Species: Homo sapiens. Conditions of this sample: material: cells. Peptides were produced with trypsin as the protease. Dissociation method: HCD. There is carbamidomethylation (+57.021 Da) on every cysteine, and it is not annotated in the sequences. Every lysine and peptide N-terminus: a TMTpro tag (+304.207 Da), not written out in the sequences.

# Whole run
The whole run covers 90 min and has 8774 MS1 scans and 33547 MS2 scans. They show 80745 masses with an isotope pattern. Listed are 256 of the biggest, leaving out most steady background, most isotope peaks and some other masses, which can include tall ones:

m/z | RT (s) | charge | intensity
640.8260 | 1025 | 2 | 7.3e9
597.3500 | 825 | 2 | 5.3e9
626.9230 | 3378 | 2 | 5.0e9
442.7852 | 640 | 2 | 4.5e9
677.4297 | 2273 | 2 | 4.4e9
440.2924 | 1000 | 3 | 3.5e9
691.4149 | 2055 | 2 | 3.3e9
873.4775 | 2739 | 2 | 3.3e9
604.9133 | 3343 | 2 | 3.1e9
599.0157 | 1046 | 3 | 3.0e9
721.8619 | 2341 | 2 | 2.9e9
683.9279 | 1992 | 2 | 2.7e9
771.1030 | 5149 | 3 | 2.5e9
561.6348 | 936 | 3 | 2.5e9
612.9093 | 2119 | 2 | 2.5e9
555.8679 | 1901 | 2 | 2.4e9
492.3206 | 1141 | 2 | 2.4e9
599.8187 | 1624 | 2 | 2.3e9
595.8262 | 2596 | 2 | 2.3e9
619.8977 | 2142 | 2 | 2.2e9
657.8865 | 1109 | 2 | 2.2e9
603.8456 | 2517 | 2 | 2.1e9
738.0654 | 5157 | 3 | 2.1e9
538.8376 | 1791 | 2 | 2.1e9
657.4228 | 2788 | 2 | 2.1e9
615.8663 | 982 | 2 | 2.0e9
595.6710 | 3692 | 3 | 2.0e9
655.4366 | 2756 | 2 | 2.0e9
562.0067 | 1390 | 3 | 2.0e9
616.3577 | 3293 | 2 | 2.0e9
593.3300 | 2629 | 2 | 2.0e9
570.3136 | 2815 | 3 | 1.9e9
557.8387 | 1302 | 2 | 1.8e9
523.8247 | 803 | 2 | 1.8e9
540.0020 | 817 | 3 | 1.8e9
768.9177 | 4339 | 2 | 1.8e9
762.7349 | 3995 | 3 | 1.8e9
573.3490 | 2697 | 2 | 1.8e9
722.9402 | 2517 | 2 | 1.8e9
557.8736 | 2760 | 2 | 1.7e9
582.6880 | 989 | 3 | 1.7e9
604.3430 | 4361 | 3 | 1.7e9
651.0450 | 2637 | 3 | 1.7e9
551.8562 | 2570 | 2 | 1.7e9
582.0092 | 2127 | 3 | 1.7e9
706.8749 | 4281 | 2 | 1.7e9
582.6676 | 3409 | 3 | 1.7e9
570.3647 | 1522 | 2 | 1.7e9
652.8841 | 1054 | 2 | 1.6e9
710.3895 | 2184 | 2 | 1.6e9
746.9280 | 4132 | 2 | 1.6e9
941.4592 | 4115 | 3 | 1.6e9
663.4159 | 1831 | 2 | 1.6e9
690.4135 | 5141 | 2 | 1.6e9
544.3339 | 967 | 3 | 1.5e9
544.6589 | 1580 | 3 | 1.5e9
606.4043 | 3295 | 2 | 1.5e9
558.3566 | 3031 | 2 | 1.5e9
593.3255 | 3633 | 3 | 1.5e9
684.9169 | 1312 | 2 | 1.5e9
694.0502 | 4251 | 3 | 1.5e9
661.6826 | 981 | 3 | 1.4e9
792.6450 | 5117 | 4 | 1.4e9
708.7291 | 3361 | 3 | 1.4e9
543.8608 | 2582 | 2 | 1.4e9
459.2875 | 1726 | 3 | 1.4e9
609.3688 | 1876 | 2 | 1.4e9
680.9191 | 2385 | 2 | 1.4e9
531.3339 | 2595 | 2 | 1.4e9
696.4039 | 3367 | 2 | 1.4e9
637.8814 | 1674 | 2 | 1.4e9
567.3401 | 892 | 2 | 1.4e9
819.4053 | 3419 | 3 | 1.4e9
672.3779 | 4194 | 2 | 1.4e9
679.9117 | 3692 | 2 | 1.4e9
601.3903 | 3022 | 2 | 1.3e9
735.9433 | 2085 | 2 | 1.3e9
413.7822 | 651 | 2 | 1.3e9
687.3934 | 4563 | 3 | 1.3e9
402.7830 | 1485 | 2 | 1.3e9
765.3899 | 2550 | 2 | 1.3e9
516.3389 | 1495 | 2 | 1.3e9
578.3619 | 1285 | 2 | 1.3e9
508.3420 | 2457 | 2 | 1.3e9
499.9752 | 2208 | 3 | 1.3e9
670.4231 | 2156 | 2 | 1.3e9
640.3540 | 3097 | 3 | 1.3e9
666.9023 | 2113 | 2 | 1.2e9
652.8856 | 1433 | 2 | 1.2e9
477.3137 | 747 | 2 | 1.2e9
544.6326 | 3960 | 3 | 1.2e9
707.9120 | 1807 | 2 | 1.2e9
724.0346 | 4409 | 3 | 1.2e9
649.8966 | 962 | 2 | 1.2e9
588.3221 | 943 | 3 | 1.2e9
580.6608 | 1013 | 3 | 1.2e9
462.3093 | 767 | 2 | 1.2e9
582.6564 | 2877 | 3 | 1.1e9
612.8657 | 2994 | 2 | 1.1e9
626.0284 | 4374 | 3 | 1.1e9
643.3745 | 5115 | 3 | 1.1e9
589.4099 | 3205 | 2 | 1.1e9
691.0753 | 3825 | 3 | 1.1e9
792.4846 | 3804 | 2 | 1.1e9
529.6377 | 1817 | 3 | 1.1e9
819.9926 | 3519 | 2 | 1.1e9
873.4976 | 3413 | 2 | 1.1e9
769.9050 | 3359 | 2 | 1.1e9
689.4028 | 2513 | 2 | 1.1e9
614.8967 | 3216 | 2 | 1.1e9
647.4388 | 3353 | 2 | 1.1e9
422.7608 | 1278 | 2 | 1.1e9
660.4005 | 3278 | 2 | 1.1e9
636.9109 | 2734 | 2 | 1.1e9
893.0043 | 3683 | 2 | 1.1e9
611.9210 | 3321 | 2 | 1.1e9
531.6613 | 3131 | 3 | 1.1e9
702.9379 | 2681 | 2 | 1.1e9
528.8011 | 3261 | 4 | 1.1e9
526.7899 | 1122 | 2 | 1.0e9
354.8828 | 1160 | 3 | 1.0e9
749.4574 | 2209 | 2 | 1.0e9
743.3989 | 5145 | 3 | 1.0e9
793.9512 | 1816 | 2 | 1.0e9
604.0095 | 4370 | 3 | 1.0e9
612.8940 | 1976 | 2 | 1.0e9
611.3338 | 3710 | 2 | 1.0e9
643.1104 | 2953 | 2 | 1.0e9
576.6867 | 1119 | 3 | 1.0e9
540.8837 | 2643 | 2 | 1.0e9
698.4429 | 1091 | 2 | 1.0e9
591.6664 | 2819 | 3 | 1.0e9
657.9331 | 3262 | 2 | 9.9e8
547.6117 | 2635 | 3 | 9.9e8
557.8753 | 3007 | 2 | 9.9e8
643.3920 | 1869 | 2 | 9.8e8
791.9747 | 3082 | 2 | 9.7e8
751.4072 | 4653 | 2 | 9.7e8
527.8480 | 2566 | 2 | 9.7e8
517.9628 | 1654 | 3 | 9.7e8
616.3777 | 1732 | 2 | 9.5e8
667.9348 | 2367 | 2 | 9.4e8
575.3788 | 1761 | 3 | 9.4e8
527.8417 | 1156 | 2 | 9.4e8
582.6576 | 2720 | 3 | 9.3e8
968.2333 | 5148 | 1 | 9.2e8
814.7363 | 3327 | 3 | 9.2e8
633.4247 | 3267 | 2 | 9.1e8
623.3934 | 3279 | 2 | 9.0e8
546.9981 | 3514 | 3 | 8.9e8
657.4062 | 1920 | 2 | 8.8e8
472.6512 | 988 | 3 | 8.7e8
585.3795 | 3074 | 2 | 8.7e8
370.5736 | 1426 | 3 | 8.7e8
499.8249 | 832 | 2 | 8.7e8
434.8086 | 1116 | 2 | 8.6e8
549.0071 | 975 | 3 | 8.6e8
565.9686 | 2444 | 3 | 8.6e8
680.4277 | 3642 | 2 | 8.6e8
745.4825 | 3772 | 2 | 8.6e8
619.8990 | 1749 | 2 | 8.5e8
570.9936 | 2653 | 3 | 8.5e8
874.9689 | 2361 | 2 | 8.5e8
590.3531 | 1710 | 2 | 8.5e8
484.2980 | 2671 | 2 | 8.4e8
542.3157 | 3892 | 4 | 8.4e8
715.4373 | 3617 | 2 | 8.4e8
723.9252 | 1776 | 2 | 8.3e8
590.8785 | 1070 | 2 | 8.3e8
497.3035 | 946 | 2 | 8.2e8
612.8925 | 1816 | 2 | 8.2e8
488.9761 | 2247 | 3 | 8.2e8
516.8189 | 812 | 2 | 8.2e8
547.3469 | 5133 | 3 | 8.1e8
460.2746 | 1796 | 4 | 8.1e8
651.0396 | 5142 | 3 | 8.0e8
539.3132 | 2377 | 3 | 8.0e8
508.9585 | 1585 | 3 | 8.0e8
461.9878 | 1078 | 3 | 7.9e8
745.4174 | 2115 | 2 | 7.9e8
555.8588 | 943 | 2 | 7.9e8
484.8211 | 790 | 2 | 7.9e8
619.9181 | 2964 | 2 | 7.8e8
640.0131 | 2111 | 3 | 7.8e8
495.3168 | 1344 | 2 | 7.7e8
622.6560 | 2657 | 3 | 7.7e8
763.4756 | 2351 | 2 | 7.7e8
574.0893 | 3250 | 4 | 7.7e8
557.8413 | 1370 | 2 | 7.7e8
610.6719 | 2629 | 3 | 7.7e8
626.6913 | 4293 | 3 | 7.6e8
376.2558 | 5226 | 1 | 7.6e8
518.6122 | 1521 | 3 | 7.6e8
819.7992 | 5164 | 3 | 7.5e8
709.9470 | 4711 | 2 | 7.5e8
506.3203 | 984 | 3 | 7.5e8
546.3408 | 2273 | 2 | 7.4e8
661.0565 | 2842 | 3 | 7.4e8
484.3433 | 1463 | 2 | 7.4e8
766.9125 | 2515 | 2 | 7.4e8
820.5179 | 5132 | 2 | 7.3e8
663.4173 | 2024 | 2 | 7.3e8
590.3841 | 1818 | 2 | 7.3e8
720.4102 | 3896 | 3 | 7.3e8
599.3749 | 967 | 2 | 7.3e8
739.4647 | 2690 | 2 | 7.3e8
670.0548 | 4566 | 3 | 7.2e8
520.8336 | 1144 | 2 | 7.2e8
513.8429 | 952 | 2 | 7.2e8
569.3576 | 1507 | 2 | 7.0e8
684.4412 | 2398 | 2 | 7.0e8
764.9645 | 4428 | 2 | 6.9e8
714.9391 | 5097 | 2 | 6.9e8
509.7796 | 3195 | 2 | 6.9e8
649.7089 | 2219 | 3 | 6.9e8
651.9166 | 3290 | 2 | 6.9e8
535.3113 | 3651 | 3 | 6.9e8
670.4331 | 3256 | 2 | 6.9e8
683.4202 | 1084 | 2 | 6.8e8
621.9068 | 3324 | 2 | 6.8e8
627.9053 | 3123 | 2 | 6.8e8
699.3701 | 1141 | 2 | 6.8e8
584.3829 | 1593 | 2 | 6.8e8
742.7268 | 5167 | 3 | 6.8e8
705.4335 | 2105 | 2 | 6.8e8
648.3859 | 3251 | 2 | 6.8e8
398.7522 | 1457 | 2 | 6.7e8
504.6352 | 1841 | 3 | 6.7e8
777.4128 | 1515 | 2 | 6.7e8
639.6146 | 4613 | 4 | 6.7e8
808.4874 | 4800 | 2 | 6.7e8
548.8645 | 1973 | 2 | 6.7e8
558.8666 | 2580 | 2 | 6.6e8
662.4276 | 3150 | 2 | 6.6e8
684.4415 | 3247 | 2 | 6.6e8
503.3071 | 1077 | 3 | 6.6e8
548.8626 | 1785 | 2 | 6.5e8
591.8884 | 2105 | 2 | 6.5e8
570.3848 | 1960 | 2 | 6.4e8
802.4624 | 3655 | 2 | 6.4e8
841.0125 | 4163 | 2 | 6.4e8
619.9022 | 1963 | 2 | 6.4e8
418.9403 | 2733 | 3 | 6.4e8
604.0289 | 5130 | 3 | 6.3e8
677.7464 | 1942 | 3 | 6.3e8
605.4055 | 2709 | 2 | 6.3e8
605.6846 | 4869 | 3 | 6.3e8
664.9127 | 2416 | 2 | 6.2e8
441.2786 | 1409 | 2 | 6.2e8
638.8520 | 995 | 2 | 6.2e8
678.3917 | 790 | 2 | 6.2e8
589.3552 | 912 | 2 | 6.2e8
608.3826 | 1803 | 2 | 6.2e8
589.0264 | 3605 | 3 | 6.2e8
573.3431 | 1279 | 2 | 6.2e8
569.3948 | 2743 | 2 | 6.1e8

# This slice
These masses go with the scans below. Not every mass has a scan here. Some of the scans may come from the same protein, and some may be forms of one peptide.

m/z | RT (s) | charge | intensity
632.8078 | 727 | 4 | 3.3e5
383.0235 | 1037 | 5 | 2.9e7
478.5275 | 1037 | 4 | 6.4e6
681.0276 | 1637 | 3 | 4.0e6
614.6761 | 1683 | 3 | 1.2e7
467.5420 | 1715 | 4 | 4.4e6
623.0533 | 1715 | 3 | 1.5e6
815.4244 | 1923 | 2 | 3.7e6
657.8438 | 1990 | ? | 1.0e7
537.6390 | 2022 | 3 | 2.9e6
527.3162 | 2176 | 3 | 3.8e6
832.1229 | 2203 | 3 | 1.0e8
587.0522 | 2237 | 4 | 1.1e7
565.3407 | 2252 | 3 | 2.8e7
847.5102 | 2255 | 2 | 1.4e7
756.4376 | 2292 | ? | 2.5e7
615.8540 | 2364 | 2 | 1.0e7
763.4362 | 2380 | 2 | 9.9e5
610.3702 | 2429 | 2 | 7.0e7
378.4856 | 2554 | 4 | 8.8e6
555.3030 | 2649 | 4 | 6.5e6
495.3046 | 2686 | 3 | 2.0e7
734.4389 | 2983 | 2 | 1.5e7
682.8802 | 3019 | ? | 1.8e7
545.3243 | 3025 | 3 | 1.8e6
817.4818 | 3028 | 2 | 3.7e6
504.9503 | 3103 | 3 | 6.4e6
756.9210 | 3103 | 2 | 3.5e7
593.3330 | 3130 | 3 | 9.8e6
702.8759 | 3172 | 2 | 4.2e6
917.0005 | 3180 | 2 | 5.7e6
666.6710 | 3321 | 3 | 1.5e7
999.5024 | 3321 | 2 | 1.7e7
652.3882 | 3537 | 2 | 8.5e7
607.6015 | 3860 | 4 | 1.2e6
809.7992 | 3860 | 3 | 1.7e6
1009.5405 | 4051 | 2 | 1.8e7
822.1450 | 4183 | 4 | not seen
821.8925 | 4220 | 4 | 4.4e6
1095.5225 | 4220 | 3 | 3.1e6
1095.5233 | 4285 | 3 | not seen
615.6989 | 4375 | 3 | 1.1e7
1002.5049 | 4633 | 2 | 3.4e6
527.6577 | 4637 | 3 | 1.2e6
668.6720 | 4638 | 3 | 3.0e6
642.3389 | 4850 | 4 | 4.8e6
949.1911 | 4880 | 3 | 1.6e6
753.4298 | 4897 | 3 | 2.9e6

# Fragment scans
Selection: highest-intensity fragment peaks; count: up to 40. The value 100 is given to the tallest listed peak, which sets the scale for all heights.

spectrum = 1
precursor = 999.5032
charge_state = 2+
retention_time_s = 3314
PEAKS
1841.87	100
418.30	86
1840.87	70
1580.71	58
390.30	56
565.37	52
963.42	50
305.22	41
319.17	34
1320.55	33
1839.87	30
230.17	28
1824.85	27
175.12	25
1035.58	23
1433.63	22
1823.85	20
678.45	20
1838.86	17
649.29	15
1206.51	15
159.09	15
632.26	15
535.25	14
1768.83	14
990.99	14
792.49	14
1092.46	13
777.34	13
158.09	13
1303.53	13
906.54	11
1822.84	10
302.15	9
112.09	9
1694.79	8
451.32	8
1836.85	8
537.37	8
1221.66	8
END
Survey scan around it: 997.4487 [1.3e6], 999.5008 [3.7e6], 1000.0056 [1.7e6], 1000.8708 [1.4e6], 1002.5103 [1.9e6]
Top candidate: IFINNEWQNSESGR
Certainty: very strong, 99%
Protein: Retinal dehydrogenase 2 (ALDH1A2, O94788)
Marked peaks: y1 175.12 | y3 319.17 | y5 535.25 | y6 649.29 | y7 777.34 | y8 963.42 | y9 1092.46 | y10 1206.51 | y11 1320.55 | y12 1433.63 | y13 1580.71 | b1 418.30 | b2 565.37 | b3 678.45 | b4 792.49 | b5 906.54 | b6 1035.58 | b7 1221.66 | y1-17 158.09 | y3-17 302.15 | y6-17 632.26 | y11-17 1303.53 | a1 390.30 | a2 537.37 | parent-17^2 990.99 | imm. R-17 112.09 | imm. W 159.09 | whole tag 305.22

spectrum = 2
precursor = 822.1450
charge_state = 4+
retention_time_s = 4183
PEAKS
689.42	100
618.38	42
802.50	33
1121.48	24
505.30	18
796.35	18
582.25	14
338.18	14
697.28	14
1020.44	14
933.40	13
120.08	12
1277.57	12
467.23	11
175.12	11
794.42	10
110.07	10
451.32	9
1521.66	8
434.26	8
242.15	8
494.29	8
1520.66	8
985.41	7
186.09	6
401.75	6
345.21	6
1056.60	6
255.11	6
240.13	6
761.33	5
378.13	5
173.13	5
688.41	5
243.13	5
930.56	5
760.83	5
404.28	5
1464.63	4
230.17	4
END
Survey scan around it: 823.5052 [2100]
Top candidate: EALALQGSLEFDDAGGEGVTSHVDDEYR via the M+1 peak
Certainty: very strong, 99%
Protein: U3 small nucleolar ribonucleoprotein protein IMP4 (IMP4, Q96G21)
Marked peaks: y1 175.12 | y2 338.18 | y3 467.23 | y4 582.25 | y5 697.28 | y6 796.35 | y7 933.40 | y8 1020.44 | y9 1121.48 | y11 1277.57 | y14 1520.66 | y14^2 760.83 | b1 434.26 | b2 505.30 | b3 618.38 | b4 689.42 | b5 802.50 | b6 930.56 | b8-18 1056.60 | internal QG 186.09 | internal LQ 242.15 | internal LE 243.13 | internal FDD 378.13 | imm. H 110.07 | imm. F 120.08 | y14^2 13C 761.33 | y14 13C 1521.66

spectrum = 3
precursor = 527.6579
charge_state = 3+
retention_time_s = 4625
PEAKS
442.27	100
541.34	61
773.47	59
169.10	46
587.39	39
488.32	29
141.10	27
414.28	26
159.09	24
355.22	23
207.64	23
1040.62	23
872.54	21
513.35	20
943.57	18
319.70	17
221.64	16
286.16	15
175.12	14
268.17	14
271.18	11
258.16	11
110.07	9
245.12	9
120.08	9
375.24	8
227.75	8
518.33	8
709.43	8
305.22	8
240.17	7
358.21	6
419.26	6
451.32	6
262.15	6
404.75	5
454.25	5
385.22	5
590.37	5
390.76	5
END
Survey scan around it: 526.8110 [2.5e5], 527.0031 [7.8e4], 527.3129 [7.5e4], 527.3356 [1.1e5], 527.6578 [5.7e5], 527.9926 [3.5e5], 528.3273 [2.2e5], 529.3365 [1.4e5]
Top candidate: HVPAVWVLLSR
Certainty: very strong, 99%
Protein: Ribonuclease P protein subunit p25-like protein (RPP25L, Q8N5L8)
Marked peaks: y1 175.12 | y2 262.15 | y3 375.24 | y4 488.32 | y5 587.39 | y6 773.47 | y7 872.54 | y8 943.57 | y9 1040.62 | b1 442.27 | b1^2 221.64 | b2 541.34 | b2^2 271.18 | b3^2 319.70 | b4 709.43 | b4^2 355.22 | b5^2 404.75 | y2-17 245.12 | y3-17 358.21 | a1 414.28 | a2 513.35 | internal PA-28 141.10 | internal PA 169.10 | internal VW-28 258.16 | internal VPA 268.17 | internal VW 286.16 | internal VWV 385.22 | internal PAVW 454.25 | imm. H 110.07 | imm. W 159.09 | whole tag 305.22

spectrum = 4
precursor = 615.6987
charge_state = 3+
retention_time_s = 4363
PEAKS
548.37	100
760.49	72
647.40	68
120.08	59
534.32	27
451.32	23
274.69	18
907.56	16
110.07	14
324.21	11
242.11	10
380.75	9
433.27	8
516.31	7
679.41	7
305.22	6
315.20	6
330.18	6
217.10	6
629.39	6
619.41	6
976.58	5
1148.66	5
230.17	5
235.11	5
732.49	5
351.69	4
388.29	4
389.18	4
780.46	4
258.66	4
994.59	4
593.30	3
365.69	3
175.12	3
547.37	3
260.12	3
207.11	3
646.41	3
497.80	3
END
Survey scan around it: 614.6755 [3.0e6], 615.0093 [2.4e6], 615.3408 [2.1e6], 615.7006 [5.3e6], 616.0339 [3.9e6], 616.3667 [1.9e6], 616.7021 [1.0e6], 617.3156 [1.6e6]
Top candidate: QTLLFSATMPK
Certainty: very strong, 99%
Protein: Probable ATP-dependent RNA helicase DDX41 (DDX41, Q9UJV9)
Marked peaks: y1 451.32 | y2 548.37 | y2^2 274.69 | y3 679.41 | y4 780.46 | b1 433.27 | b2 534.32 | b3 647.40 | b4 760.49 | b5 907.56 | b6 994.59 | b2-18 516.31 | b3-18 629.39 | b6-18 976.58 | b8-18 1148.66 | a3 619.41 | a4 732.49 | internal FS-28 207.11 | internal FS-18 217.10 | internal FS 235.11 | internal SAT-18 242.11 | internal SAT 260.12 | imm. F 120.08 | whole tag 305.22

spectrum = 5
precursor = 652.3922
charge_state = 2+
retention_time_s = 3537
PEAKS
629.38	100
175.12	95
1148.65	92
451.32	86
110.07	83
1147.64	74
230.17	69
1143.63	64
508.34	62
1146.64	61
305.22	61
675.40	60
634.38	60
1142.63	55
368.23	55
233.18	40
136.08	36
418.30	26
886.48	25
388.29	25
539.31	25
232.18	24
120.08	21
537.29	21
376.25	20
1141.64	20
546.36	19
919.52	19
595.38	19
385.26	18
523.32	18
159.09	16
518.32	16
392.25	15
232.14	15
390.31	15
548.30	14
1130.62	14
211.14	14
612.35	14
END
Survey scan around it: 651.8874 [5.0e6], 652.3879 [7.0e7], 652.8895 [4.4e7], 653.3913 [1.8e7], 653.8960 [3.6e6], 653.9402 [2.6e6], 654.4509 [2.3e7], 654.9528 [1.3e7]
Top candidate: LGAEPFPLR
Certainty: strong, 90%
Protein: TRPM8 channel-associated factor 1 (TCAF1, Q9Y4C2)
Marked peaks: y1 175.12 | y3 385.26 | y5 629.38 | y8 886.48 | b1 418.30 | b3 546.36 | b4 675.40 | b6 919.52 | y3-17 368.23 | y5-17 612.35 | a1 390.31 | imm. F 120.08 | whole tag 305.22

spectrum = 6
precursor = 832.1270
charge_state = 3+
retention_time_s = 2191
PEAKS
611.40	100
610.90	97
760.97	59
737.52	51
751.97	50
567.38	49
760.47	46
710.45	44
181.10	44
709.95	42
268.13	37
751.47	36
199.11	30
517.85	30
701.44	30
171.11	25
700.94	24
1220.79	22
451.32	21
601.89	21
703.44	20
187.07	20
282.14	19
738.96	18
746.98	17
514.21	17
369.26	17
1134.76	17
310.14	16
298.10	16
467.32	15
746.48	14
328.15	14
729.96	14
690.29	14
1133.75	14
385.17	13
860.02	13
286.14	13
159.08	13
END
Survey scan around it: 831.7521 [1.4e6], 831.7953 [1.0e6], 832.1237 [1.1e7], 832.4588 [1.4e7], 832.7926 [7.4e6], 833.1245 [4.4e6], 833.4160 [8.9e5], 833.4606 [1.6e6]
Top candidate: KPVTVSPTTPTSPTEGEAS
Certainty: strong, 90%
Protein: Cytoplasmic dynein 1 light intermediate chain 1 (DYNC1LI1, Q9Y6G9)
Marked peaks: y7 690.29 | b1 737.52 | b1^2 369.26 | b3^2 467.32 | b4^2 517.85 | b5 1133.75 | b5^2 567.38 | b6 1220.79 | b6^2 610.90 | b8^2 709.95 | b9^2 760.47 | y2-18 159.08 | b6-18^2 601.89 | b8-18^2 700.94 | b9-18^2 751.47 | internal PT-28 171.11 | internal PT-18 181.10 | internal EG 187.07 | internal PT 199.11 | internal SPT-18 268.13 | internal SPT 286.14 | internal PTE-18 310.14 | internal PTE 328.15 | internal PTEG 385.17 | internal PTEGE 514.21 | b6^2 13C 611.40 | b8-18^2 13C 701.44 | b8^2 13C 710.45 | b9-18^2 13C 751.97 | b9^2 13C 760.97 | b5 13C 1134.76

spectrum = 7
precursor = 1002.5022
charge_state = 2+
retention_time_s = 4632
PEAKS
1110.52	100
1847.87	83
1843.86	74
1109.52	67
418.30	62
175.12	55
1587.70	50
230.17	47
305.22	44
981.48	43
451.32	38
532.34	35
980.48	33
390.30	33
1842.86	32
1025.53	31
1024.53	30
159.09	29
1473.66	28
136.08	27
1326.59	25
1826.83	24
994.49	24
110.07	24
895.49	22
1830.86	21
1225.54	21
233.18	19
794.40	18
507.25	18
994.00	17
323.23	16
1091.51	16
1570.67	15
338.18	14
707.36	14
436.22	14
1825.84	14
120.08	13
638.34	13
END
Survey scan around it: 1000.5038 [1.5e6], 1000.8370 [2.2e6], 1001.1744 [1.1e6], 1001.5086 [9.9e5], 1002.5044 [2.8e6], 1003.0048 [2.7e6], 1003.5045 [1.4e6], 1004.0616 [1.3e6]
Top candidate: LNFTDEWSSIASSSR
Certainty: very strong, 99%
Protein: DDB1- and CUL4-associated factor 6 (DCAF6, Q58WW2)
Marked peaks: y1 175.12 | y4 436.22 | y5 507.25 | y7 707.36 | y8 794.40 | y9 980.48 | y10 1109.52 | b1 418.30 | b2 532.34 | b5 895.49 | b6 1024.53 | y10-18 1091.51 | a1 390.30 | parent-17^2 994.00 | imm. F 120.08 | imm. W 159.09 | whole tag 305.22 | parent-17^2 13C 994.49 | b6 13C 1025.53

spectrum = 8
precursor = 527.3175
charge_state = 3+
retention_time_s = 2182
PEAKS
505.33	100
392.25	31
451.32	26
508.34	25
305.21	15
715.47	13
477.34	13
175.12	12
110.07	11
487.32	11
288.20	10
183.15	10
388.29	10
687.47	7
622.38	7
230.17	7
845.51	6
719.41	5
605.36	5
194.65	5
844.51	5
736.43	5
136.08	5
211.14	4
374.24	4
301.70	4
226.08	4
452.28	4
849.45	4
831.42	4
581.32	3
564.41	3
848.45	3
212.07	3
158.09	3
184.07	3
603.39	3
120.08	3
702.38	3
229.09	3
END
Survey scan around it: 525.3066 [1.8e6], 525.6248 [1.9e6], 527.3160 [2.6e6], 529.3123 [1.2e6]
Top candidate: SLPLENNGK
Certainty: very strong, 99%
Protein: BRCA1-associated RING domain protein 1 (BARD1, Q99728)
Marked peaks: y1 451.32 | y2 508.34 | y3 622.38 | y4 736.43 | b1 392.25 | b2 505.33 | b4 715.47 | b5 844.51 | y3-17 605.36 | y4-17 719.41 | y5-17 848.45 | b2-18 487.32 | a2 477.34 | a4 687.47 | internal LP-28 183.15 | internal LP 211.14 | internal NN 229.09 | whole tag 305.21

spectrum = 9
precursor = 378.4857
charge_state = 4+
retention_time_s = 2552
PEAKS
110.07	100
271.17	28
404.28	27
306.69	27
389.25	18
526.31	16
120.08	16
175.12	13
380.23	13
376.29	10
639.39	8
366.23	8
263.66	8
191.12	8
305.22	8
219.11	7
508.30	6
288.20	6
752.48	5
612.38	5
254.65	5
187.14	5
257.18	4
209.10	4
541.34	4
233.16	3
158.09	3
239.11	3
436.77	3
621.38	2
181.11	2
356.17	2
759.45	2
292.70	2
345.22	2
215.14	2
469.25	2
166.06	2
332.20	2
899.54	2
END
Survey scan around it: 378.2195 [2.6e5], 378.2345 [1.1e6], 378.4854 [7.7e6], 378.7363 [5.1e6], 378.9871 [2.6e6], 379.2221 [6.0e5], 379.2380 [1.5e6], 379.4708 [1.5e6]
Top candidate: VHAFLIHTLR
Certainty: very strong, 99%
Protein: AP-5 complex subunit sigma-1 (AP5S1, Q9NUS5)
Marked peaks: y1 175.12 | y2 288.20 | y3 389.25 | y4 526.31 | y4^2 263.66 | y5 639.39 | y6 752.48 | y7 899.54 | b1 404.28 | b2 541.34 | b2^2 271.17 | b3 612.38 | b3^2 306.69 | b4 759.45 | b4^2 380.23 | b5^2 436.77 | y1-17 158.09 | y4-18 508.30 | y4-18^2 254.65 | y5-18 621.38 | a1 376.29 | internal HA-28 181.11 | internal TL-28 187.14 | internal AF-28 191.12 | internal HA 209.10 | internal TL 215.14 | internal AF 219.11 | internal HT 239.11 | internal AFL 332.20 | internal HAF 356.17 | internal HAFL 469.25 | imm. H 110.07 | imm. F 120.08 | whole tag 305.22

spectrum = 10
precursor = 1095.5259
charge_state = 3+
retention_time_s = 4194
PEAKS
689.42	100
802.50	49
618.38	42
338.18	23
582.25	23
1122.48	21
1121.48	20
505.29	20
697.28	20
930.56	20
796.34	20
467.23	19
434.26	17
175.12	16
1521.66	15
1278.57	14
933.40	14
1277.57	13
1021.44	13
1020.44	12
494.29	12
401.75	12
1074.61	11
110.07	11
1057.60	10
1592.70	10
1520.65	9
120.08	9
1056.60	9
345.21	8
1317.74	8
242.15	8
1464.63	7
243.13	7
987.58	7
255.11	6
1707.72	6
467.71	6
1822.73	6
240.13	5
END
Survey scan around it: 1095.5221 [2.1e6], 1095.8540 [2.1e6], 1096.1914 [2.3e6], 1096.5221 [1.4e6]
Top candidate: EALALQGSLEFDDAGGEGVTSHVDDEYR
Certainty: very strong, 99%
Protein: U3 small nucleolar ribonucleoprotein protein IMP4 (IMP4, Q96G21)
Marked peaks: y1 175.12 | y2 338.18 | y3 467.23 | y4 582.25 | y5 697.28 | y6 796.34 | y7 933.40 | y8 1020.44 | y9 1121.48 | y11 1277.57 | y14 1520.65 | b1 434.26 | b2 505.29 | b3 618.38 | b4 689.42 | b5 802.50 | b6 930.56 | b7 987.58 | b8 1074.61 | b8-18 1056.60 | b8-17 1057.60 | internal LQ 242.15 | internal LE 243.13 | imm. H 110.07 | imm. F 120.08 | y8 13C 1021.44 | y9 13C 1122.48 | y11 13C 1278.57 | y14 13C 1521.66

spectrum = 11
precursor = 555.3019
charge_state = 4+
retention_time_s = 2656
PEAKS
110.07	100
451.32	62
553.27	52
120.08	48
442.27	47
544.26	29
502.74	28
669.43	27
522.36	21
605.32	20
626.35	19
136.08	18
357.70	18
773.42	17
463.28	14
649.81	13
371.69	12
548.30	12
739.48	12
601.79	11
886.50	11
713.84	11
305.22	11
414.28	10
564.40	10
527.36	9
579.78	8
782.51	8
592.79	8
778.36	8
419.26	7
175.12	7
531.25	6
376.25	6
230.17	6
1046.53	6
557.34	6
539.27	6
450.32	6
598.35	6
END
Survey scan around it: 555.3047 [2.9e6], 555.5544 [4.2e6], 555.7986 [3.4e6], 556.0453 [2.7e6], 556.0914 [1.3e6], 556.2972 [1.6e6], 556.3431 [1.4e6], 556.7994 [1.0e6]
Top candidate: QDGHFDTPPHLFAK
Certainty: very strong, 99%
Protein: MBT domain-containing protein 1 (MBTD1, Q05BQ5)
Marked peaks: y1 451.32 | y2 522.36 | y3 669.43 | y4 782.51 | y7^2 557.34 | b2 548.30 | b3 605.32 | b4^2 371.69 | b6^2 502.74 | b7^2 553.27 | b8^2 601.79 | b7-18^2 544.26 | b8-18^2 592.79 | imm. H 110.07 | imm. F 120.08 | whole tag 305.22

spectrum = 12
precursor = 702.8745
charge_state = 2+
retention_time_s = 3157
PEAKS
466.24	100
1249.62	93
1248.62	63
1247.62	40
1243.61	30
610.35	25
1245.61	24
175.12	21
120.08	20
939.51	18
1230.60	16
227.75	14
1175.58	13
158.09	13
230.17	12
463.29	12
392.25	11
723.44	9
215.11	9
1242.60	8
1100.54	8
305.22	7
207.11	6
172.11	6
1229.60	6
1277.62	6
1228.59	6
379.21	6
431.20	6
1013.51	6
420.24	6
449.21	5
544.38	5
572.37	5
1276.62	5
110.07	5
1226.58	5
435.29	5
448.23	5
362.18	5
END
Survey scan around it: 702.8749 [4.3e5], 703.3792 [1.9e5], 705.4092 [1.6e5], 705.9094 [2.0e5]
Top candidate: SAFLTDSFGR
Certainty: very strong, 99%
Protein: Molybdenum cofactor biosynthesis protein 1 (MOCS1, Q9NZB8)
Marked peaks: y1 175.12 | y3 379.21 | y4 466.24 | y9 1013.51 | b1 392.25 | b2 463.29 | b3 610.35 | b4 723.44 | b6 939.51 | y1-17 158.09 | y2-17 215.11 | y3-17 362.18 | y4-18 448.23 | y4-17 449.21 | a2 435.29 | imm. F 120.08 | whole tag 305.22

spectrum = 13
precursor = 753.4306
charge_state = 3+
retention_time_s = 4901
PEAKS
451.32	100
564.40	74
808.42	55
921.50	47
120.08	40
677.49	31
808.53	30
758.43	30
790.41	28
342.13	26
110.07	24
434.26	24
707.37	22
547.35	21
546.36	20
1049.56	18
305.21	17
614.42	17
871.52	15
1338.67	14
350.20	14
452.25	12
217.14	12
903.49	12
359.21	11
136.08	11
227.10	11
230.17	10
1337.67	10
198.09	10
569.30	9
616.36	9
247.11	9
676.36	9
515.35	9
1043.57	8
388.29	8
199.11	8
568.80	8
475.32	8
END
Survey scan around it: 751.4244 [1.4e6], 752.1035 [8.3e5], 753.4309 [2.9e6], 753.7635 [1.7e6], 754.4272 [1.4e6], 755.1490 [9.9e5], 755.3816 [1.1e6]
Top candidate: EICTIQSSGGIMLLK
Certainty: very strong, 99%
Protein: Exosome complex component RRP45 (EXOSC9, Q06265)
Marked peaks: y1 451.32 | y2 564.40 | y3 677.49 | y4 808.53 | b1 434.26 | b2 547.35 | b3 707.37 | b4 808.42 | b5 921.50 | b6 1049.56 | b10 1337.67 | b4-18 790.41 | b5-18 903.49 | whole tag 305.21 | b10 13C 1338.67

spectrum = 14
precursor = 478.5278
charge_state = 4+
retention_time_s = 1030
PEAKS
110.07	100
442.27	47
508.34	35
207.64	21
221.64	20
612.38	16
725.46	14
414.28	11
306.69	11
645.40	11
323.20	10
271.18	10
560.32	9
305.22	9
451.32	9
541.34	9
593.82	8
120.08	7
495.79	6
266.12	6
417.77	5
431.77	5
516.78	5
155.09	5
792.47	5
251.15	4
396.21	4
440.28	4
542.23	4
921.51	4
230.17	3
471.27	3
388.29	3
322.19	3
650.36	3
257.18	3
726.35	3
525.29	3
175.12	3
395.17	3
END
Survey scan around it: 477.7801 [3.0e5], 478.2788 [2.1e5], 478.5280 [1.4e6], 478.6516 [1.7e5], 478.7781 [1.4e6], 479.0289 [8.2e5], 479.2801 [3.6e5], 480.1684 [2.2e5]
Top candidate: HVALHQEFHGK
Certainty: very strong, 99%
Protein: Protein FMC1 homolog (FMC1, Q96HJ9)
Marked peaks: y1 451.32 | y2 508.34 | y3 645.40 | y3^2 323.20 | y4 792.47 | y5 921.51 | y6^2 525.29 | y7^2 593.82 | y7^3 396.21 | y8^2 650.36 | b1 442.27 | b1^2 221.64 | b2 541.34 | b2^2 271.18 | b3 612.38 | b3^2 306.69 | b4 725.46 | b5^2 431.77 | b6^2 495.79 | b7^2 560.32 | y6-17^2 516.78 | a1 414.28 | internal LH 251.15 | internal HQ 266.12 | internal ALH 322.19 | internal HQE 395.17 | internal HQEF 542.23 | imm. H 110.07 | imm. F 120.08 | whole tag 305.22

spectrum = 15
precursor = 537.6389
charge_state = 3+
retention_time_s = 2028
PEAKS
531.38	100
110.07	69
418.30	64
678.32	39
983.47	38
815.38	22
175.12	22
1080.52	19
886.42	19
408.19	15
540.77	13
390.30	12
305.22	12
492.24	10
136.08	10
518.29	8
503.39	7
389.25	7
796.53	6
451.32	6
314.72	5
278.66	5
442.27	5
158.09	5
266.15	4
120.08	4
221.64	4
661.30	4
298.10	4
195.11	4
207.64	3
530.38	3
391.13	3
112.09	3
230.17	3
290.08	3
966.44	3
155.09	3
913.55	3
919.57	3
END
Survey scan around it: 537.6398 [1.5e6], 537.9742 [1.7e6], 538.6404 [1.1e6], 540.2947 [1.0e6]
Top candidate: LLPPAHCETLR
Certainty: very strong, 99%
Protein: N-chimaerin (CHN1, P15882)
Marked peaks: y1 175.12 | y3 389.25 | y4 518.29 | y5 678.32 | y6 815.38 | y6^2 408.19 | y7 886.42 | y8 983.47 | y8^2 492.24 | y9 1080.52 | y9^2 540.77 | b1 418.30 | b2 531.38 | b5 796.53 | y1-17 158.09 | y5-17 661.30 | y8-17 966.44 | a1 390.30 | a2 503.39 | internal PP 195.11 | internal PPA 266.15 | internal CE 290.08 | internal HC 298.10 | internal CET 391.13 | imm. H 110.07 | imm. R-17 112.09 | whole tag 305.22

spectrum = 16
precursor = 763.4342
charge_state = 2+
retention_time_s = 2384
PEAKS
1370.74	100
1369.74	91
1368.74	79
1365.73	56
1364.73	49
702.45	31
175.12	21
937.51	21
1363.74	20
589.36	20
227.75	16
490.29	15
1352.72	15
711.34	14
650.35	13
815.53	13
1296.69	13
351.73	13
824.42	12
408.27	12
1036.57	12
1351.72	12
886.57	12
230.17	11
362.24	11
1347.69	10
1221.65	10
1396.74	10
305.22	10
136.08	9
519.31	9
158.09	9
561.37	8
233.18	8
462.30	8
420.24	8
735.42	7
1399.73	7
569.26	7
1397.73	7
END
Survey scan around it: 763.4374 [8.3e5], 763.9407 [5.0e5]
Top candidate: GQVLIAASSYGR
Certainty: very strong, 99%
Protein: TRPM8 channel-associated factor 1 (TCAF1, Q9Y4C2) (or a close relative)
Marked peaks: y1 175.12 | y5 569.26 | y7 711.34 | y8 824.42 | y9 937.51 | y10 1036.57 | b1 362.24 | b2 490.29 | b3 589.36 | b4 702.45 | b5 815.53 | b6 886.57 | y1-17 158.09 | a2 462.30 | a3 561.37 | imm. Y 136.08 | whole tag 305.22

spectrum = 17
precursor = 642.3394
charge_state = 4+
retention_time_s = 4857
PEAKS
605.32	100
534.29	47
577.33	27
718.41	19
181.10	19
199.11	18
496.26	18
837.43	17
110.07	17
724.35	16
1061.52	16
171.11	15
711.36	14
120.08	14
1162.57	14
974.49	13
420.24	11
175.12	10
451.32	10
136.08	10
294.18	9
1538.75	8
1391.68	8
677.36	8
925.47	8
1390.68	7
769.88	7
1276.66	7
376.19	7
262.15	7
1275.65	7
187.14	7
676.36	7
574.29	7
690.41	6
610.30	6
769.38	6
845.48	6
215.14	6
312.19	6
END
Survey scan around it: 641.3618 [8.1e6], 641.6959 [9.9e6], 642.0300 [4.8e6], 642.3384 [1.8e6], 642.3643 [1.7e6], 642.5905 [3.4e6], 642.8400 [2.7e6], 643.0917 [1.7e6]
Top candidate: DNAIPTIFDLTSHLNNPHSR
Certainty: very strong, 99%
Protein: 52 kDa repressor of the inhibitor of the protein kinase (THAP12, O43422)
Marked peaks: y1 175.12 | y2 262.15 | y4 496.26 | y5 610.30 | y6 724.35 | y7 837.43 | y8 974.49 | y9 1061.52 | y10 1162.57 | y11 1275.65 | y12 1390.68 | y13^2 769.38 | b1 420.24 | b2 534.29 | b3 605.32 | b4 718.41 | a3 577.33 | a4 690.41 | internal PT-28 171.11 | internal PT-18 181.10 | internal TI-28 187.14 | internal PT 199.11 | internal TI 215.14 | internal IPT-18 294.18 | internal IPT 312.19 | internal IFD 376.19 | internal PTIFD 574.29 | imm. H 110.07 | imm. F 120.08 | y13^2 13C 769.88 | y11 13C 1276.66 | y12 13C 1391.68

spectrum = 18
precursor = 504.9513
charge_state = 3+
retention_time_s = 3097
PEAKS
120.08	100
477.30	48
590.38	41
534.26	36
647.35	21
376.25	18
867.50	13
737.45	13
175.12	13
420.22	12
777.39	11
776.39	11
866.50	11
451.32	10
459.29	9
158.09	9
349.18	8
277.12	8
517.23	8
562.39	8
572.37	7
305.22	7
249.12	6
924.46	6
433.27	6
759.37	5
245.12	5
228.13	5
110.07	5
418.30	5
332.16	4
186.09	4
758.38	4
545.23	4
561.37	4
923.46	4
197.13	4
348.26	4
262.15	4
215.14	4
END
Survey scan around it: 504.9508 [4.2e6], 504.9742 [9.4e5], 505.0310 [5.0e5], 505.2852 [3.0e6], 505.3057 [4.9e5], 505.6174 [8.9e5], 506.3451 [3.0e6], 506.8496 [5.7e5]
Top candidate: ATIFEINASSR
Certainty: very strong, 99%
Protein: ATP-dependent RNA helicase DDX54 (DDX54, Q8TDD1)
Marked peaks: y1 175.12 | y2 262.15 | y3 349.18 | y4 420.22 | y5 534.26 | y6 647.35 | y7 776.39 | y8 923.46 | b1 376.25 | b2 477.30 | b3 590.38 | b4 737.45 | b5 866.50 | y1-17 158.09 | y2-17 245.12 | y3-17 332.16 | y5-17 517.23 | y7-18 758.38 | b2-18 459.29 | b3-18 572.37 | a1 348.26 | a3 562.39 | internal NA 186.09 | internal TI-18 197.13 | internal TI 215.14 | internal IN 228.13 | internal FE-28 249.12 | internal FE 277.12 | imm. F 120.08 | whole tag 305.22

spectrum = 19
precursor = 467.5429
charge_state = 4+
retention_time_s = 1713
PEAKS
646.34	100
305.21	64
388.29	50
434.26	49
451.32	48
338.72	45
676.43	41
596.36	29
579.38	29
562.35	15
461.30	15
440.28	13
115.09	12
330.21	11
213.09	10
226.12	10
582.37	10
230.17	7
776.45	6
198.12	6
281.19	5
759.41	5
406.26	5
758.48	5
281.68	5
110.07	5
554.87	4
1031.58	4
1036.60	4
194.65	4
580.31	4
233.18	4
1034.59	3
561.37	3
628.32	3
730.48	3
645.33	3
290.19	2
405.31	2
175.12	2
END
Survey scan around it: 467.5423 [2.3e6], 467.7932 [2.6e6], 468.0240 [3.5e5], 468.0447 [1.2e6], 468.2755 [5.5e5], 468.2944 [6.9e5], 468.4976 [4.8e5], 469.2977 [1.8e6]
Top candidate: EPDIKPQK
Certainty: very strong, 99%
Protein: BRO1 domain-containing protein BROX (BROX, Q5VW32)
Marked peaks: y1 451.32 | y2 579.38 | y2^2 290.19 | y3 676.43 | y3^2 338.72 | y4^2 554.87 | b1 434.26 | b3 646.34 | b5^2 596.36 | y2-18 561.37 | y2-17 562.35 | y2-17^2 281.68 | y3-17^2 330.21 | b3-18 628.32 | a1 406.26 | internal PQ-28 198.12 | internal PD 213.09 | internal PQ 226.12 | internal PDIK 758.48 | whole tag 305.21

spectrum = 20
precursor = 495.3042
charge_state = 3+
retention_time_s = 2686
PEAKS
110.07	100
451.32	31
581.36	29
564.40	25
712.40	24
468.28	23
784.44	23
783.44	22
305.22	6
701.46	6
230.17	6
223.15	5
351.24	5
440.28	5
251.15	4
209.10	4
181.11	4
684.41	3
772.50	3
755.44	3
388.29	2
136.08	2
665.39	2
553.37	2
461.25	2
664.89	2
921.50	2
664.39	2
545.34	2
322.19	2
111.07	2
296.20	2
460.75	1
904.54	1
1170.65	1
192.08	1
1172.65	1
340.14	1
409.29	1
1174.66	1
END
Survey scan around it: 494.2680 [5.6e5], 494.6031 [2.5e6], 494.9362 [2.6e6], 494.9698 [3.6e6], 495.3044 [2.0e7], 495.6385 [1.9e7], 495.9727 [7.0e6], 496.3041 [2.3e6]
Top candidate: YLMAHLK
Certainty: very strong, 99%
Protein: N-chimaerin (CHN1, P15882)
Marked peaks: y1 451.32 | y2 564.40 | y3 701.46 | y3^2 351.24 | y4 772.50 | b1 468.28 | b2 581.36 | b3 712.40 | b4 783.44 | b5^2 460.75 | a1 440.28 | a2 553.37 | a3 684.41 | a4 755.44 | internal AH-28 181.11 | internal AH 209.10 | internal HL-28 223.15 | internal HL 251.15 | internal AHL 322.19 | internal MAH 340.14 | imm. H 110.07 | imm. Y 136.08 | whole tag 305.22

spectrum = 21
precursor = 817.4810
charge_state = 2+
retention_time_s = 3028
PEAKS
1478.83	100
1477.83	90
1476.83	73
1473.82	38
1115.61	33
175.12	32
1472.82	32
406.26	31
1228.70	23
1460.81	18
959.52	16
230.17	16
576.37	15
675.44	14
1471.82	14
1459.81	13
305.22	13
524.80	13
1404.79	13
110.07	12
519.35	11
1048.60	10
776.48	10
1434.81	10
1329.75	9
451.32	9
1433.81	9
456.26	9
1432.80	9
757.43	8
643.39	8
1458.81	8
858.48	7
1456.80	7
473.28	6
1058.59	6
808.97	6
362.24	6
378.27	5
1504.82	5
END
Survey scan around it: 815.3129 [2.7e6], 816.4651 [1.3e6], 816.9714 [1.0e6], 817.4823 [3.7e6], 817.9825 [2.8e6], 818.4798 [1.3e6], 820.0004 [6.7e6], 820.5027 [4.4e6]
Top candidate: TIGVTTNGINLAR
Certainty: very strong, 99%
Protein: Molybdenum cofactor biosynthesis protein 1 (MOCS1, Q9NZB8)
Marked peaks: y1 175.12 | y4 473.28 | y6 643.39 | y7 757.43 | y8 858.48 | y9 959.52 | y10 1058.59 | y11 1115.61 | y12 1228.70 | b1 406.26 | b2 519.35 | b3 576.37 | b4 675.44 | b5 776.48 | b8 1048.60 | y4-17 456.26 | a1 378.27 | parent-17^2 808.97 | whole tag 305.22

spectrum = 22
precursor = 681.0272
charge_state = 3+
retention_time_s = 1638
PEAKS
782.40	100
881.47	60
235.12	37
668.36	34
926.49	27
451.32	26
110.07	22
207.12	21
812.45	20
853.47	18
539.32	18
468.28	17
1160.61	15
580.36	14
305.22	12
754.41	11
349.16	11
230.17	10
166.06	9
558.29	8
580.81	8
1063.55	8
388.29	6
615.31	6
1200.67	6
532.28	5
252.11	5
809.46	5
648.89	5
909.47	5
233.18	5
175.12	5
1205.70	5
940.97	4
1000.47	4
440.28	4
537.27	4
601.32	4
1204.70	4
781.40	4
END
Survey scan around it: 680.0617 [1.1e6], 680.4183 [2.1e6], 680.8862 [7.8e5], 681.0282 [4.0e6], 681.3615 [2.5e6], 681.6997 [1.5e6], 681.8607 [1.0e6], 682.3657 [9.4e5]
Top candidate: YAENVPHNMTEK
Certainty: very strong, 99%
Protein: General transcription factor IIH subunit 1 (GTF2H1, P32780)
Marked peaks: y1 451.32 | y2 580.36 | y4 812.45 | y5 926.49 | y6 1063.55 | y6^2 532.28 | y7 1160.61 | y7^2 580.81 | b1 468.28 | b2 539.32 | b3 668.36 | b4 782.40 | b5 881.47 | b7^2 558.29 | b8^2 615.31 | y5-17 909.47 | a1 440.28 | a4 754.41 | a5 853.47 | internal PH-28 207.12 | internal PH 235.12 | internal HN 252.11 | internal PHN 349.16 | imm. H 110.07 | whole tag 305.22

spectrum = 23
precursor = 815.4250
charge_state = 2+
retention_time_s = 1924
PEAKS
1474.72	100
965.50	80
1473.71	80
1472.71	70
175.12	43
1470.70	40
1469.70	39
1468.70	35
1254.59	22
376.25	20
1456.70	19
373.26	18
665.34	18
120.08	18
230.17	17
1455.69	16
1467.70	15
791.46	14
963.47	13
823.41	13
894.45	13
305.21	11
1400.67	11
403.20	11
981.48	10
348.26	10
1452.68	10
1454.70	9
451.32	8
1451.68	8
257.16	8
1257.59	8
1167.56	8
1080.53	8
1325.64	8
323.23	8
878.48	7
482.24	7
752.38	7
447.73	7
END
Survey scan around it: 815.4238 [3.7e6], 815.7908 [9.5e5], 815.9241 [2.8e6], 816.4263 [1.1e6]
Top candidate: ASSDSAASFEVVR
Certainty: very strong, 99%
Protein: Zinc finger protein 106 (ZNF106, Q9H2Y7)
Marked peaks: y1 175.12 | y3 373.26 | y8 878.48 | y9 965.50 | y10 1080.53 | y11 1167.56 | y12 1254.59 | b1 376.25 | b4 665.34 | b5 752.38 | b6 823.41 | b7 894.45 | b8 981.48 | b10 1257.59 | y2-17 257.16 | b8-18 963.47 | a1 348.26 | imm. F 120.08 | whole tag 305.21

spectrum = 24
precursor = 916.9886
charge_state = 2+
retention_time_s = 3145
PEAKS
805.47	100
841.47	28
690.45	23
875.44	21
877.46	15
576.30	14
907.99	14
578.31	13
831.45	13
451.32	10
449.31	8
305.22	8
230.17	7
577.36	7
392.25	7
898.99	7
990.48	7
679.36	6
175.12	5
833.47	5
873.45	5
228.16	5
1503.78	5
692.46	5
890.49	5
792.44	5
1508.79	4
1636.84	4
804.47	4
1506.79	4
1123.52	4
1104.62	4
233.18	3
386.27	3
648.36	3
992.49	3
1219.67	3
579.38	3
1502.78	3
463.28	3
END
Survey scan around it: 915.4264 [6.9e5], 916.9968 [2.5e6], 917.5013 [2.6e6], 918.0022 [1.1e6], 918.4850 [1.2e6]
Top candidate: EVDQSGEWFK
Certainty: very weak, 30%
Other candidates: SGRGTGRGGGGGGGGGAPR via the M+1 peak - very weak, 15%; other - weak, 55%
Another sequence also explains some of the peaks.
Protein: MBT domain-containing protein 1 (MBTD1, Q05BQ5), if the peptide is right
Marked peaks for the first candidate: y1 451.32 | b3 648.36 | parent-18^2 907.99 | whole tag 305.22

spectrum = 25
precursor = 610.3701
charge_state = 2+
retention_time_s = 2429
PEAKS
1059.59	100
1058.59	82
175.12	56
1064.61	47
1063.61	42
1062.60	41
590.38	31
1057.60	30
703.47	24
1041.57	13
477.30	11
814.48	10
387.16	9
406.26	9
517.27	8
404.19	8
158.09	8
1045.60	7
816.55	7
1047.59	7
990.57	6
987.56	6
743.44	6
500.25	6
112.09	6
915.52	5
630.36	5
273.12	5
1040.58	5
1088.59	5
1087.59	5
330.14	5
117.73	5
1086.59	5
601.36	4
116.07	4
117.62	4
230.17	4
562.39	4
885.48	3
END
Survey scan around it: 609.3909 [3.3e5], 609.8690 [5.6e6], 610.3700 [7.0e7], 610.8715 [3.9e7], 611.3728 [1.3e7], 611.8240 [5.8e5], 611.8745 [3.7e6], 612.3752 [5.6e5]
Top candidate: TALILGGDR
Certainty: very strong, 99%
Protein: ATP-dependent RNA helicase DDX54 (DDX54, Q8TDD1)
Marked peaks: y1 175.12 | y4 404.19 | y5 517.27 | y6 630.36 | y7 743.44 | y8 814.48 | b1 406.26 | b2 477.30 | b3 590.38 | b4 703.47 | b5 816.55 | y1-17 158.09 | y2-17 273.12 | y3-17 330.14 | y4-17 387.16 | y5-17 500.25 | a3 562.39 | parent-18^2 601.36 | imm. R-17 112.09

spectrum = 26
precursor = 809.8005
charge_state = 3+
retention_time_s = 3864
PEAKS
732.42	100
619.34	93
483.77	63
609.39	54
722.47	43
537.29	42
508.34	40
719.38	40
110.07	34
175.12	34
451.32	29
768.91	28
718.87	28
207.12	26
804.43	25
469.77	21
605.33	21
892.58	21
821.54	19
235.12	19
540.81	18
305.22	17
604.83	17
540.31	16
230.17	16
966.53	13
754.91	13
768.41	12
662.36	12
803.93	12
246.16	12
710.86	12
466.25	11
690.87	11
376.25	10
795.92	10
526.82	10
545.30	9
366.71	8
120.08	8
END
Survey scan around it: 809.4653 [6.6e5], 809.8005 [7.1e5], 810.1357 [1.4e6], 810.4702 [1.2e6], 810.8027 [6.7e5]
Top candidate: AQDLPHIENGGVAVLTGK
Certainty: very strong, 99%
Protein: Apoptosis-inducing factor 1, mitochondrial (AIFM1, O95831)
Marked peaks: y1 451.32 | y2 508.34 | y3 609.39 | y4 722.47 | y5 821.54 | y6 892.58 | b1 376.25 | b3 619.34 | b4 732.42 | b6 966.53 | b6^2 483.77 | b7^2 540.31 | b8^2 604.83 | b11^2 718.87 | b12^2 768.41 | b13^2 803.93 | internal PH-28 207.12 | internal PH 235.12 | imm. H 110.07 | whole tag 305.22 | b7^2 13C 540.81 | b8^2 13C 605.33 | b11^2 13C 719.38

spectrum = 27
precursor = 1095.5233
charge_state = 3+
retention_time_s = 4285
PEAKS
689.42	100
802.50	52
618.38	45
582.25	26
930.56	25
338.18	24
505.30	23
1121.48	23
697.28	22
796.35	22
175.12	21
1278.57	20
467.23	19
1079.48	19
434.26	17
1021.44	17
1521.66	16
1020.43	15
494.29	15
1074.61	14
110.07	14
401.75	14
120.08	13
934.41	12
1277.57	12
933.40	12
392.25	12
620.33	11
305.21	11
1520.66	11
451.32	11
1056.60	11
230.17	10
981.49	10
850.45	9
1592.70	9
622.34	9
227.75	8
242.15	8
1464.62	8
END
Same precursor as scan 10, but 2 min later. Shared peaks include scan 10's y4, y5, y6, y7, y8, y9, y11 and y14.
Top candidate: EALALQGSLEFDDAGGEGVTSHVDDEYR
Certainty: very strong, 99%
Protein: U3 small nucleolar ribonucleoprotein protein IMP4 (IMP4, Q96G21)
Marked peaks: y1 175.12 | y2 338.18 | y3 467.23 | y4 582.25 | y5 697.28 | y6 796.35 | y7 933.40 | y8 1020.43 | y9 1121.48 | y11 1277.57 | y14 1520.66 | b1 434.26 | b2 505.30 | b3 618.38 | b4 689.42 | b5 802.50 | b6 930.56 | b8 1074.61 | b8-18 1056.60 | internal LQ 242.15 | imm. H 110.07 | imm. F 120.08 | whole tag 305.21 | y7 13C 934.41 | y8 13C 1021.44 | y14 13C 1521.66

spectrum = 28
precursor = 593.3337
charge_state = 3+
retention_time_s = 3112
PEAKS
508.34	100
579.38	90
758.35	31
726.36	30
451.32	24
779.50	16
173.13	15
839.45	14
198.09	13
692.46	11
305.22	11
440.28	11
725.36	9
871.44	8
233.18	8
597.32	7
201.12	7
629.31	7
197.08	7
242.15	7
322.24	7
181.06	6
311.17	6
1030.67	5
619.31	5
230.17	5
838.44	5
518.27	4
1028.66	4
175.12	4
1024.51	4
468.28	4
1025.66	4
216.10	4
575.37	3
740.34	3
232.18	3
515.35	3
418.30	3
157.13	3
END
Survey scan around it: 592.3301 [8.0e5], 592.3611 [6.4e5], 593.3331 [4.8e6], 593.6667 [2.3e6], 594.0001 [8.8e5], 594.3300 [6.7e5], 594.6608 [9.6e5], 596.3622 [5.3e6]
Top candidate: unassigned

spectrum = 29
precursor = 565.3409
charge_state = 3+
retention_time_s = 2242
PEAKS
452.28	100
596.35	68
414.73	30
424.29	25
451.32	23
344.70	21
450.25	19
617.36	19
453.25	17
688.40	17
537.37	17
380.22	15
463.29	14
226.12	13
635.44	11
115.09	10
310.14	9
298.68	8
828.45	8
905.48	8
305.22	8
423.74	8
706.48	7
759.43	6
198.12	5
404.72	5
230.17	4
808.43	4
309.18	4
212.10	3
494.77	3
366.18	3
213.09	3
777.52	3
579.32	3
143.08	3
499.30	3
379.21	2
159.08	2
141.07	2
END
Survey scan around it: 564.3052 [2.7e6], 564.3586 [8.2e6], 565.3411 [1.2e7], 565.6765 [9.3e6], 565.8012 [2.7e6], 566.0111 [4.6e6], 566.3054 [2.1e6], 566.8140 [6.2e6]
Top candidate: SAPGAASAAAALK
Certainty: very strong, 99%
Protein: Zinc finger protein 703 (ZNF703, Q9H7S9)
Marked peaks: y1 451.32 | y3 635.44 | y4 706.48 | y5 777.52 | b2 463.29 | b4 617.36 | b5 688.40 | b6 759.43 | b7-18 828.45 | internal APG 226.12 | whole tag 305.22

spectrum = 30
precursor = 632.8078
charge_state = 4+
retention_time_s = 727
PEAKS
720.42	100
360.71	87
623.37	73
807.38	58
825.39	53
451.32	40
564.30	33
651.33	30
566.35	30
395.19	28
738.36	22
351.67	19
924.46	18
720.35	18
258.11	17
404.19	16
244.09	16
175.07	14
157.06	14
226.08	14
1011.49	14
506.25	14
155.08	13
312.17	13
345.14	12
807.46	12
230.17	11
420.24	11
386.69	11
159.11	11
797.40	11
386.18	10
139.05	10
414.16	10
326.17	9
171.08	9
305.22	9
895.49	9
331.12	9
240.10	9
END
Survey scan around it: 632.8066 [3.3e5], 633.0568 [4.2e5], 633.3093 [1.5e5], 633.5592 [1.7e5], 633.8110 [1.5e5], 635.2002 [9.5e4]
Top candidate: DSGSSSVSSTSSSSSSSPGDK
Certainty: very strong, 99%
Protein: Zinc finger protein 703 (ZNF703, Q9H7S9)
Marked peaks: y1 451.32 | y2 566.35 | y3 623.37 | y4 720.42 | y4^2 360.71 | y5 807.46 | b1 420.24 | b3 564.30 | b4 651.33 | b5 738.36 | b6 825.39 | b7 924.46 | b8 1011.49 | b5-18 720.35 | b6-18 807.38 | a6 797.40 | internal PG 155.08 | internal SS-18 157.06 | internal SS 175.07 | whole tag 305.22

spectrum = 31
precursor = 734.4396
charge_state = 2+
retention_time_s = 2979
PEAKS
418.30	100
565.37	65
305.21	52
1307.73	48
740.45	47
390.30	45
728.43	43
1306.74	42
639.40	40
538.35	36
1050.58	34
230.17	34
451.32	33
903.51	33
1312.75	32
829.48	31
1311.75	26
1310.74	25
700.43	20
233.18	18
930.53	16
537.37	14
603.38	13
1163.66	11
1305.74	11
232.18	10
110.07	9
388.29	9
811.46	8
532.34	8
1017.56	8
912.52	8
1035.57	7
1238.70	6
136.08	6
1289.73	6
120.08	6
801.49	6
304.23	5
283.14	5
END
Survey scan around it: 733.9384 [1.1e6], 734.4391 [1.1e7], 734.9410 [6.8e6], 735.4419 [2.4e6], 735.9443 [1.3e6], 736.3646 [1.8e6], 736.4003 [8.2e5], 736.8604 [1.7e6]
Top candidate: LFYTTSK
Certainty: very strong, 99%
Protein: Probable ATP-dependent RNA helicase DHX37 (DHX37, Q8IY37)
Marked peaks: y1 451.32 | y2 538.35 | y3 639.40 | y4 740.45 | y5 903.51 | y6 1050.58 | b1 418.30 | b2 565.37 | b3 728.43 | b4 829.48 | b5 930.53 | b6 1017.56 | b4-18 811.46 | b5-18 912.52 | a1 390.30 | a2 537.37 | a3 700.43 | a4 801.49 | imm. F 120.08 | imm. Y 136.08 | whole tag 305.21

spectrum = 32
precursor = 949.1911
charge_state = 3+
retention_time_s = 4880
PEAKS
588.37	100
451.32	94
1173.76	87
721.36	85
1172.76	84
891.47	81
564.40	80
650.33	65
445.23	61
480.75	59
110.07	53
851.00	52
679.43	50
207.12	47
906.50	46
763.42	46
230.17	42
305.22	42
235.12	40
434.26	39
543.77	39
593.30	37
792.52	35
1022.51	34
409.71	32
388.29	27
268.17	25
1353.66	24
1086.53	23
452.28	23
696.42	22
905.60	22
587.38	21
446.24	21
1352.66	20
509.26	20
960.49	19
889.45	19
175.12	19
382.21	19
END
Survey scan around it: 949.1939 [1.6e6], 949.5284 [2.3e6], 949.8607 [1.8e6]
Top candidate: ESELQMTSAASPHPGLLLDLK
Certainty: very strong, 99%
Protein: Zinc finger protein 106 (ZNF106, Q9H2Y7)
Marked peaks: y1 451.32 | y2 564.40 | y3 679.43 | y4 792.52 | y5 905.60 | y8 1172.76 | b1 434.26 | b3 650.33 | b4 763.42 | b5 891.47 | b6 1022.51 | b10 1352.66 | internal PH-28 207.12 | internal PH 235.12 | internal PGL 268.17 | imm. H 110.07 | whole tag 305.22 | y8 13C 1173.76 | b10 13C 1353.66

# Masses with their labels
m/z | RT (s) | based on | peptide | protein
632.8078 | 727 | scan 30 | DSGSSSVSSTSSSSSSSPGDK | ZNF703
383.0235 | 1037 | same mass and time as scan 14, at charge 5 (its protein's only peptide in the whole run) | HVALHQEFHGK | FMC1 (rests on one peptide)
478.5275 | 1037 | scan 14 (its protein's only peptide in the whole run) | HVALHQEFHGK | FMC1 (rests on one peptide)
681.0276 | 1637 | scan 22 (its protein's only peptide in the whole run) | YAENVPHNMTEK | GTF2H1 (rests on one peptide)
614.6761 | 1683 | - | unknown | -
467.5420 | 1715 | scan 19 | EPDIKPQK | BROX
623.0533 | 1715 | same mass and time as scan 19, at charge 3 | EPDIKPQK | BROX
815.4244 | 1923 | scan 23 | ASSDSAASFEVVR | ZNF106
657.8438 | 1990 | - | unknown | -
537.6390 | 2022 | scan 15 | LLPPAHCETLR | CHN1
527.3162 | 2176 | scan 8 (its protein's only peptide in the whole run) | SLPLENNGK | BARD1 (rests on one peptide)
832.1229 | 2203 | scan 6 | KPVTVSPTTPTSPTEGEAS | DYNC1LI1
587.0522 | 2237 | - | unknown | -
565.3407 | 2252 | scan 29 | SAPGAASAAAALK | ZNF703
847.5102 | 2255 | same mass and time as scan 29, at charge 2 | SAPGAASAAAALK | ZNF703
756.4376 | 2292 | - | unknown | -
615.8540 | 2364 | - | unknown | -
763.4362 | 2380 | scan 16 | GQVLIAASSYGR | TCAF1 (or a close relative)
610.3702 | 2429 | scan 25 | TALILGGDR | DDX54
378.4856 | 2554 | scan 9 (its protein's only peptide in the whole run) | VHAFLIHTLR | AP5S1 (rests on one peptide)
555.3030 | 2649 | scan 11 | QDGHFDTPPHLFAK | MBTD1
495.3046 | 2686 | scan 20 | YLMAHLK | CHN1
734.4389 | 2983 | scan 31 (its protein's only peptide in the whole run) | LFYTTSK | DHX37 (rests on one peptide)
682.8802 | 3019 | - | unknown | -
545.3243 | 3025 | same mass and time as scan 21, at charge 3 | TIGVTTNGINLAR | MOCS1
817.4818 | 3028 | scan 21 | TIGVTTNGINLAR | MOCS1
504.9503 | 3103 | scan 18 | ATIFEINASSR | DDX54
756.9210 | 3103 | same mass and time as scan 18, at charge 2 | ATIFEINASSR | DDX54
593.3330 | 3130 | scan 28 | unknown | -
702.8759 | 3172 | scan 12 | SAFLTDSFGR | MOCS1
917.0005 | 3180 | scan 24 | EVDQSGEWFK (only a guess) | MBTD1, if the peptide is right
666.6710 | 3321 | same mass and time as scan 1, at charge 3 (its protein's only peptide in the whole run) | IFINNEWQNSESGR | ALDH1A2 (rests on one peptide)
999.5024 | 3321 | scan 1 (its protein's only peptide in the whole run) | IFINNEWQNSESGR | ALDH1A2 (rests on one peptide)
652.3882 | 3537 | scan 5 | LGAEPFPLR | TCAF1
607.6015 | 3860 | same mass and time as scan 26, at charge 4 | AQDLPHIENGGVAVLTGK | AIFM1
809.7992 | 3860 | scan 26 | AQDLPHIENGGVAVLTGK | AIFM1
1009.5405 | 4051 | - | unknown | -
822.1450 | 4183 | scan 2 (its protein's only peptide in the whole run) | EALALQGSLEFDDAGGEGVTSHVDDEYR via the M+1 peak | IMP4 (rests on one peptide)
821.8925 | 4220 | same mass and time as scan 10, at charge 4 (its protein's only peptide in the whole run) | EALALQGSLEFDDAGGEGVTSHVDDEYR | IMP4 (rests on one peptide)
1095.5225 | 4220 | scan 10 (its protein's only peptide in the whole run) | EALALQGSLEFDDAGGEGVTSHVDDEYR | IMP4 (rests on one peptide)
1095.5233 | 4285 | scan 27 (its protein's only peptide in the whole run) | EALALQGSLEFDDAGGEGVTSHVDDEYR | IMP4 (rests on one peptide)
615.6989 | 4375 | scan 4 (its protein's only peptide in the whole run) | QTLLFSATMPK | DDX41 (rests on one peptide)
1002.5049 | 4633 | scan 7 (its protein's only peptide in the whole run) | LNFTDEWSSIASSSR | DCAF6 (rests on one peptide)
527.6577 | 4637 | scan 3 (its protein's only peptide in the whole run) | HVPAVWVLLSR | RPP25L (rests on one peptide)
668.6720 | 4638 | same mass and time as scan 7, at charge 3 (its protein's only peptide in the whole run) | LNFTDEWSSIASSSR | DCAF6 (rests on one peptide)
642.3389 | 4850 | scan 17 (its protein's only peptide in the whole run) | DNAIPTIFDLTSHLNNPHSR | THAP12 (rests on one peptide)
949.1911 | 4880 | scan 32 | ESELQMTSAASPHPGLLLDLK | ZNF106
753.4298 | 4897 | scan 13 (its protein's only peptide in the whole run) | EICTIQSSGGIMLLK | EXOSC9 (rests on one peptide)

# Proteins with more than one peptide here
- Scans 5 and 16: 2 peptides of TRPM8 channel-associated factor 1 (TCAF1, Q9Y4C2). These scans cover residues 45-56 and 701-709 of its 921 residues. 1 of the peptides could also come from a close relative.
- Scans 12 and 21: 2 peptides of Molybdenum cofactor biosynthesis protein 1 (MOCS1, Q9NZB8). These scans cover residues 58-67 and 150-162 of its 636 residues.
- Scans 15 and 20: 2 peptides of N-chimaerin (CHN1, P15882). These scans cover residues 385-402 of its 459 residues.
- Scans 18 and 25: 2 peptides of ATP-dependent RNA helicase DDX54 (DDX54, Q8TDD1). These scans cover residues 197-205 and 573-583 of its 881 residues.
- Scans 23 and 32: 2 peptides of Zinc finger protein 106 (ZNF106, Q9H2Y7). These scans cover residues 418-430 and 651-671 of its 1883 residues.
- Scans 29 and 30: 2 peptides of Zinc finger protein 703 (ZNF703, Q9H7S9). These scans cover residues 129-141 and 169-189 of its 590 residues.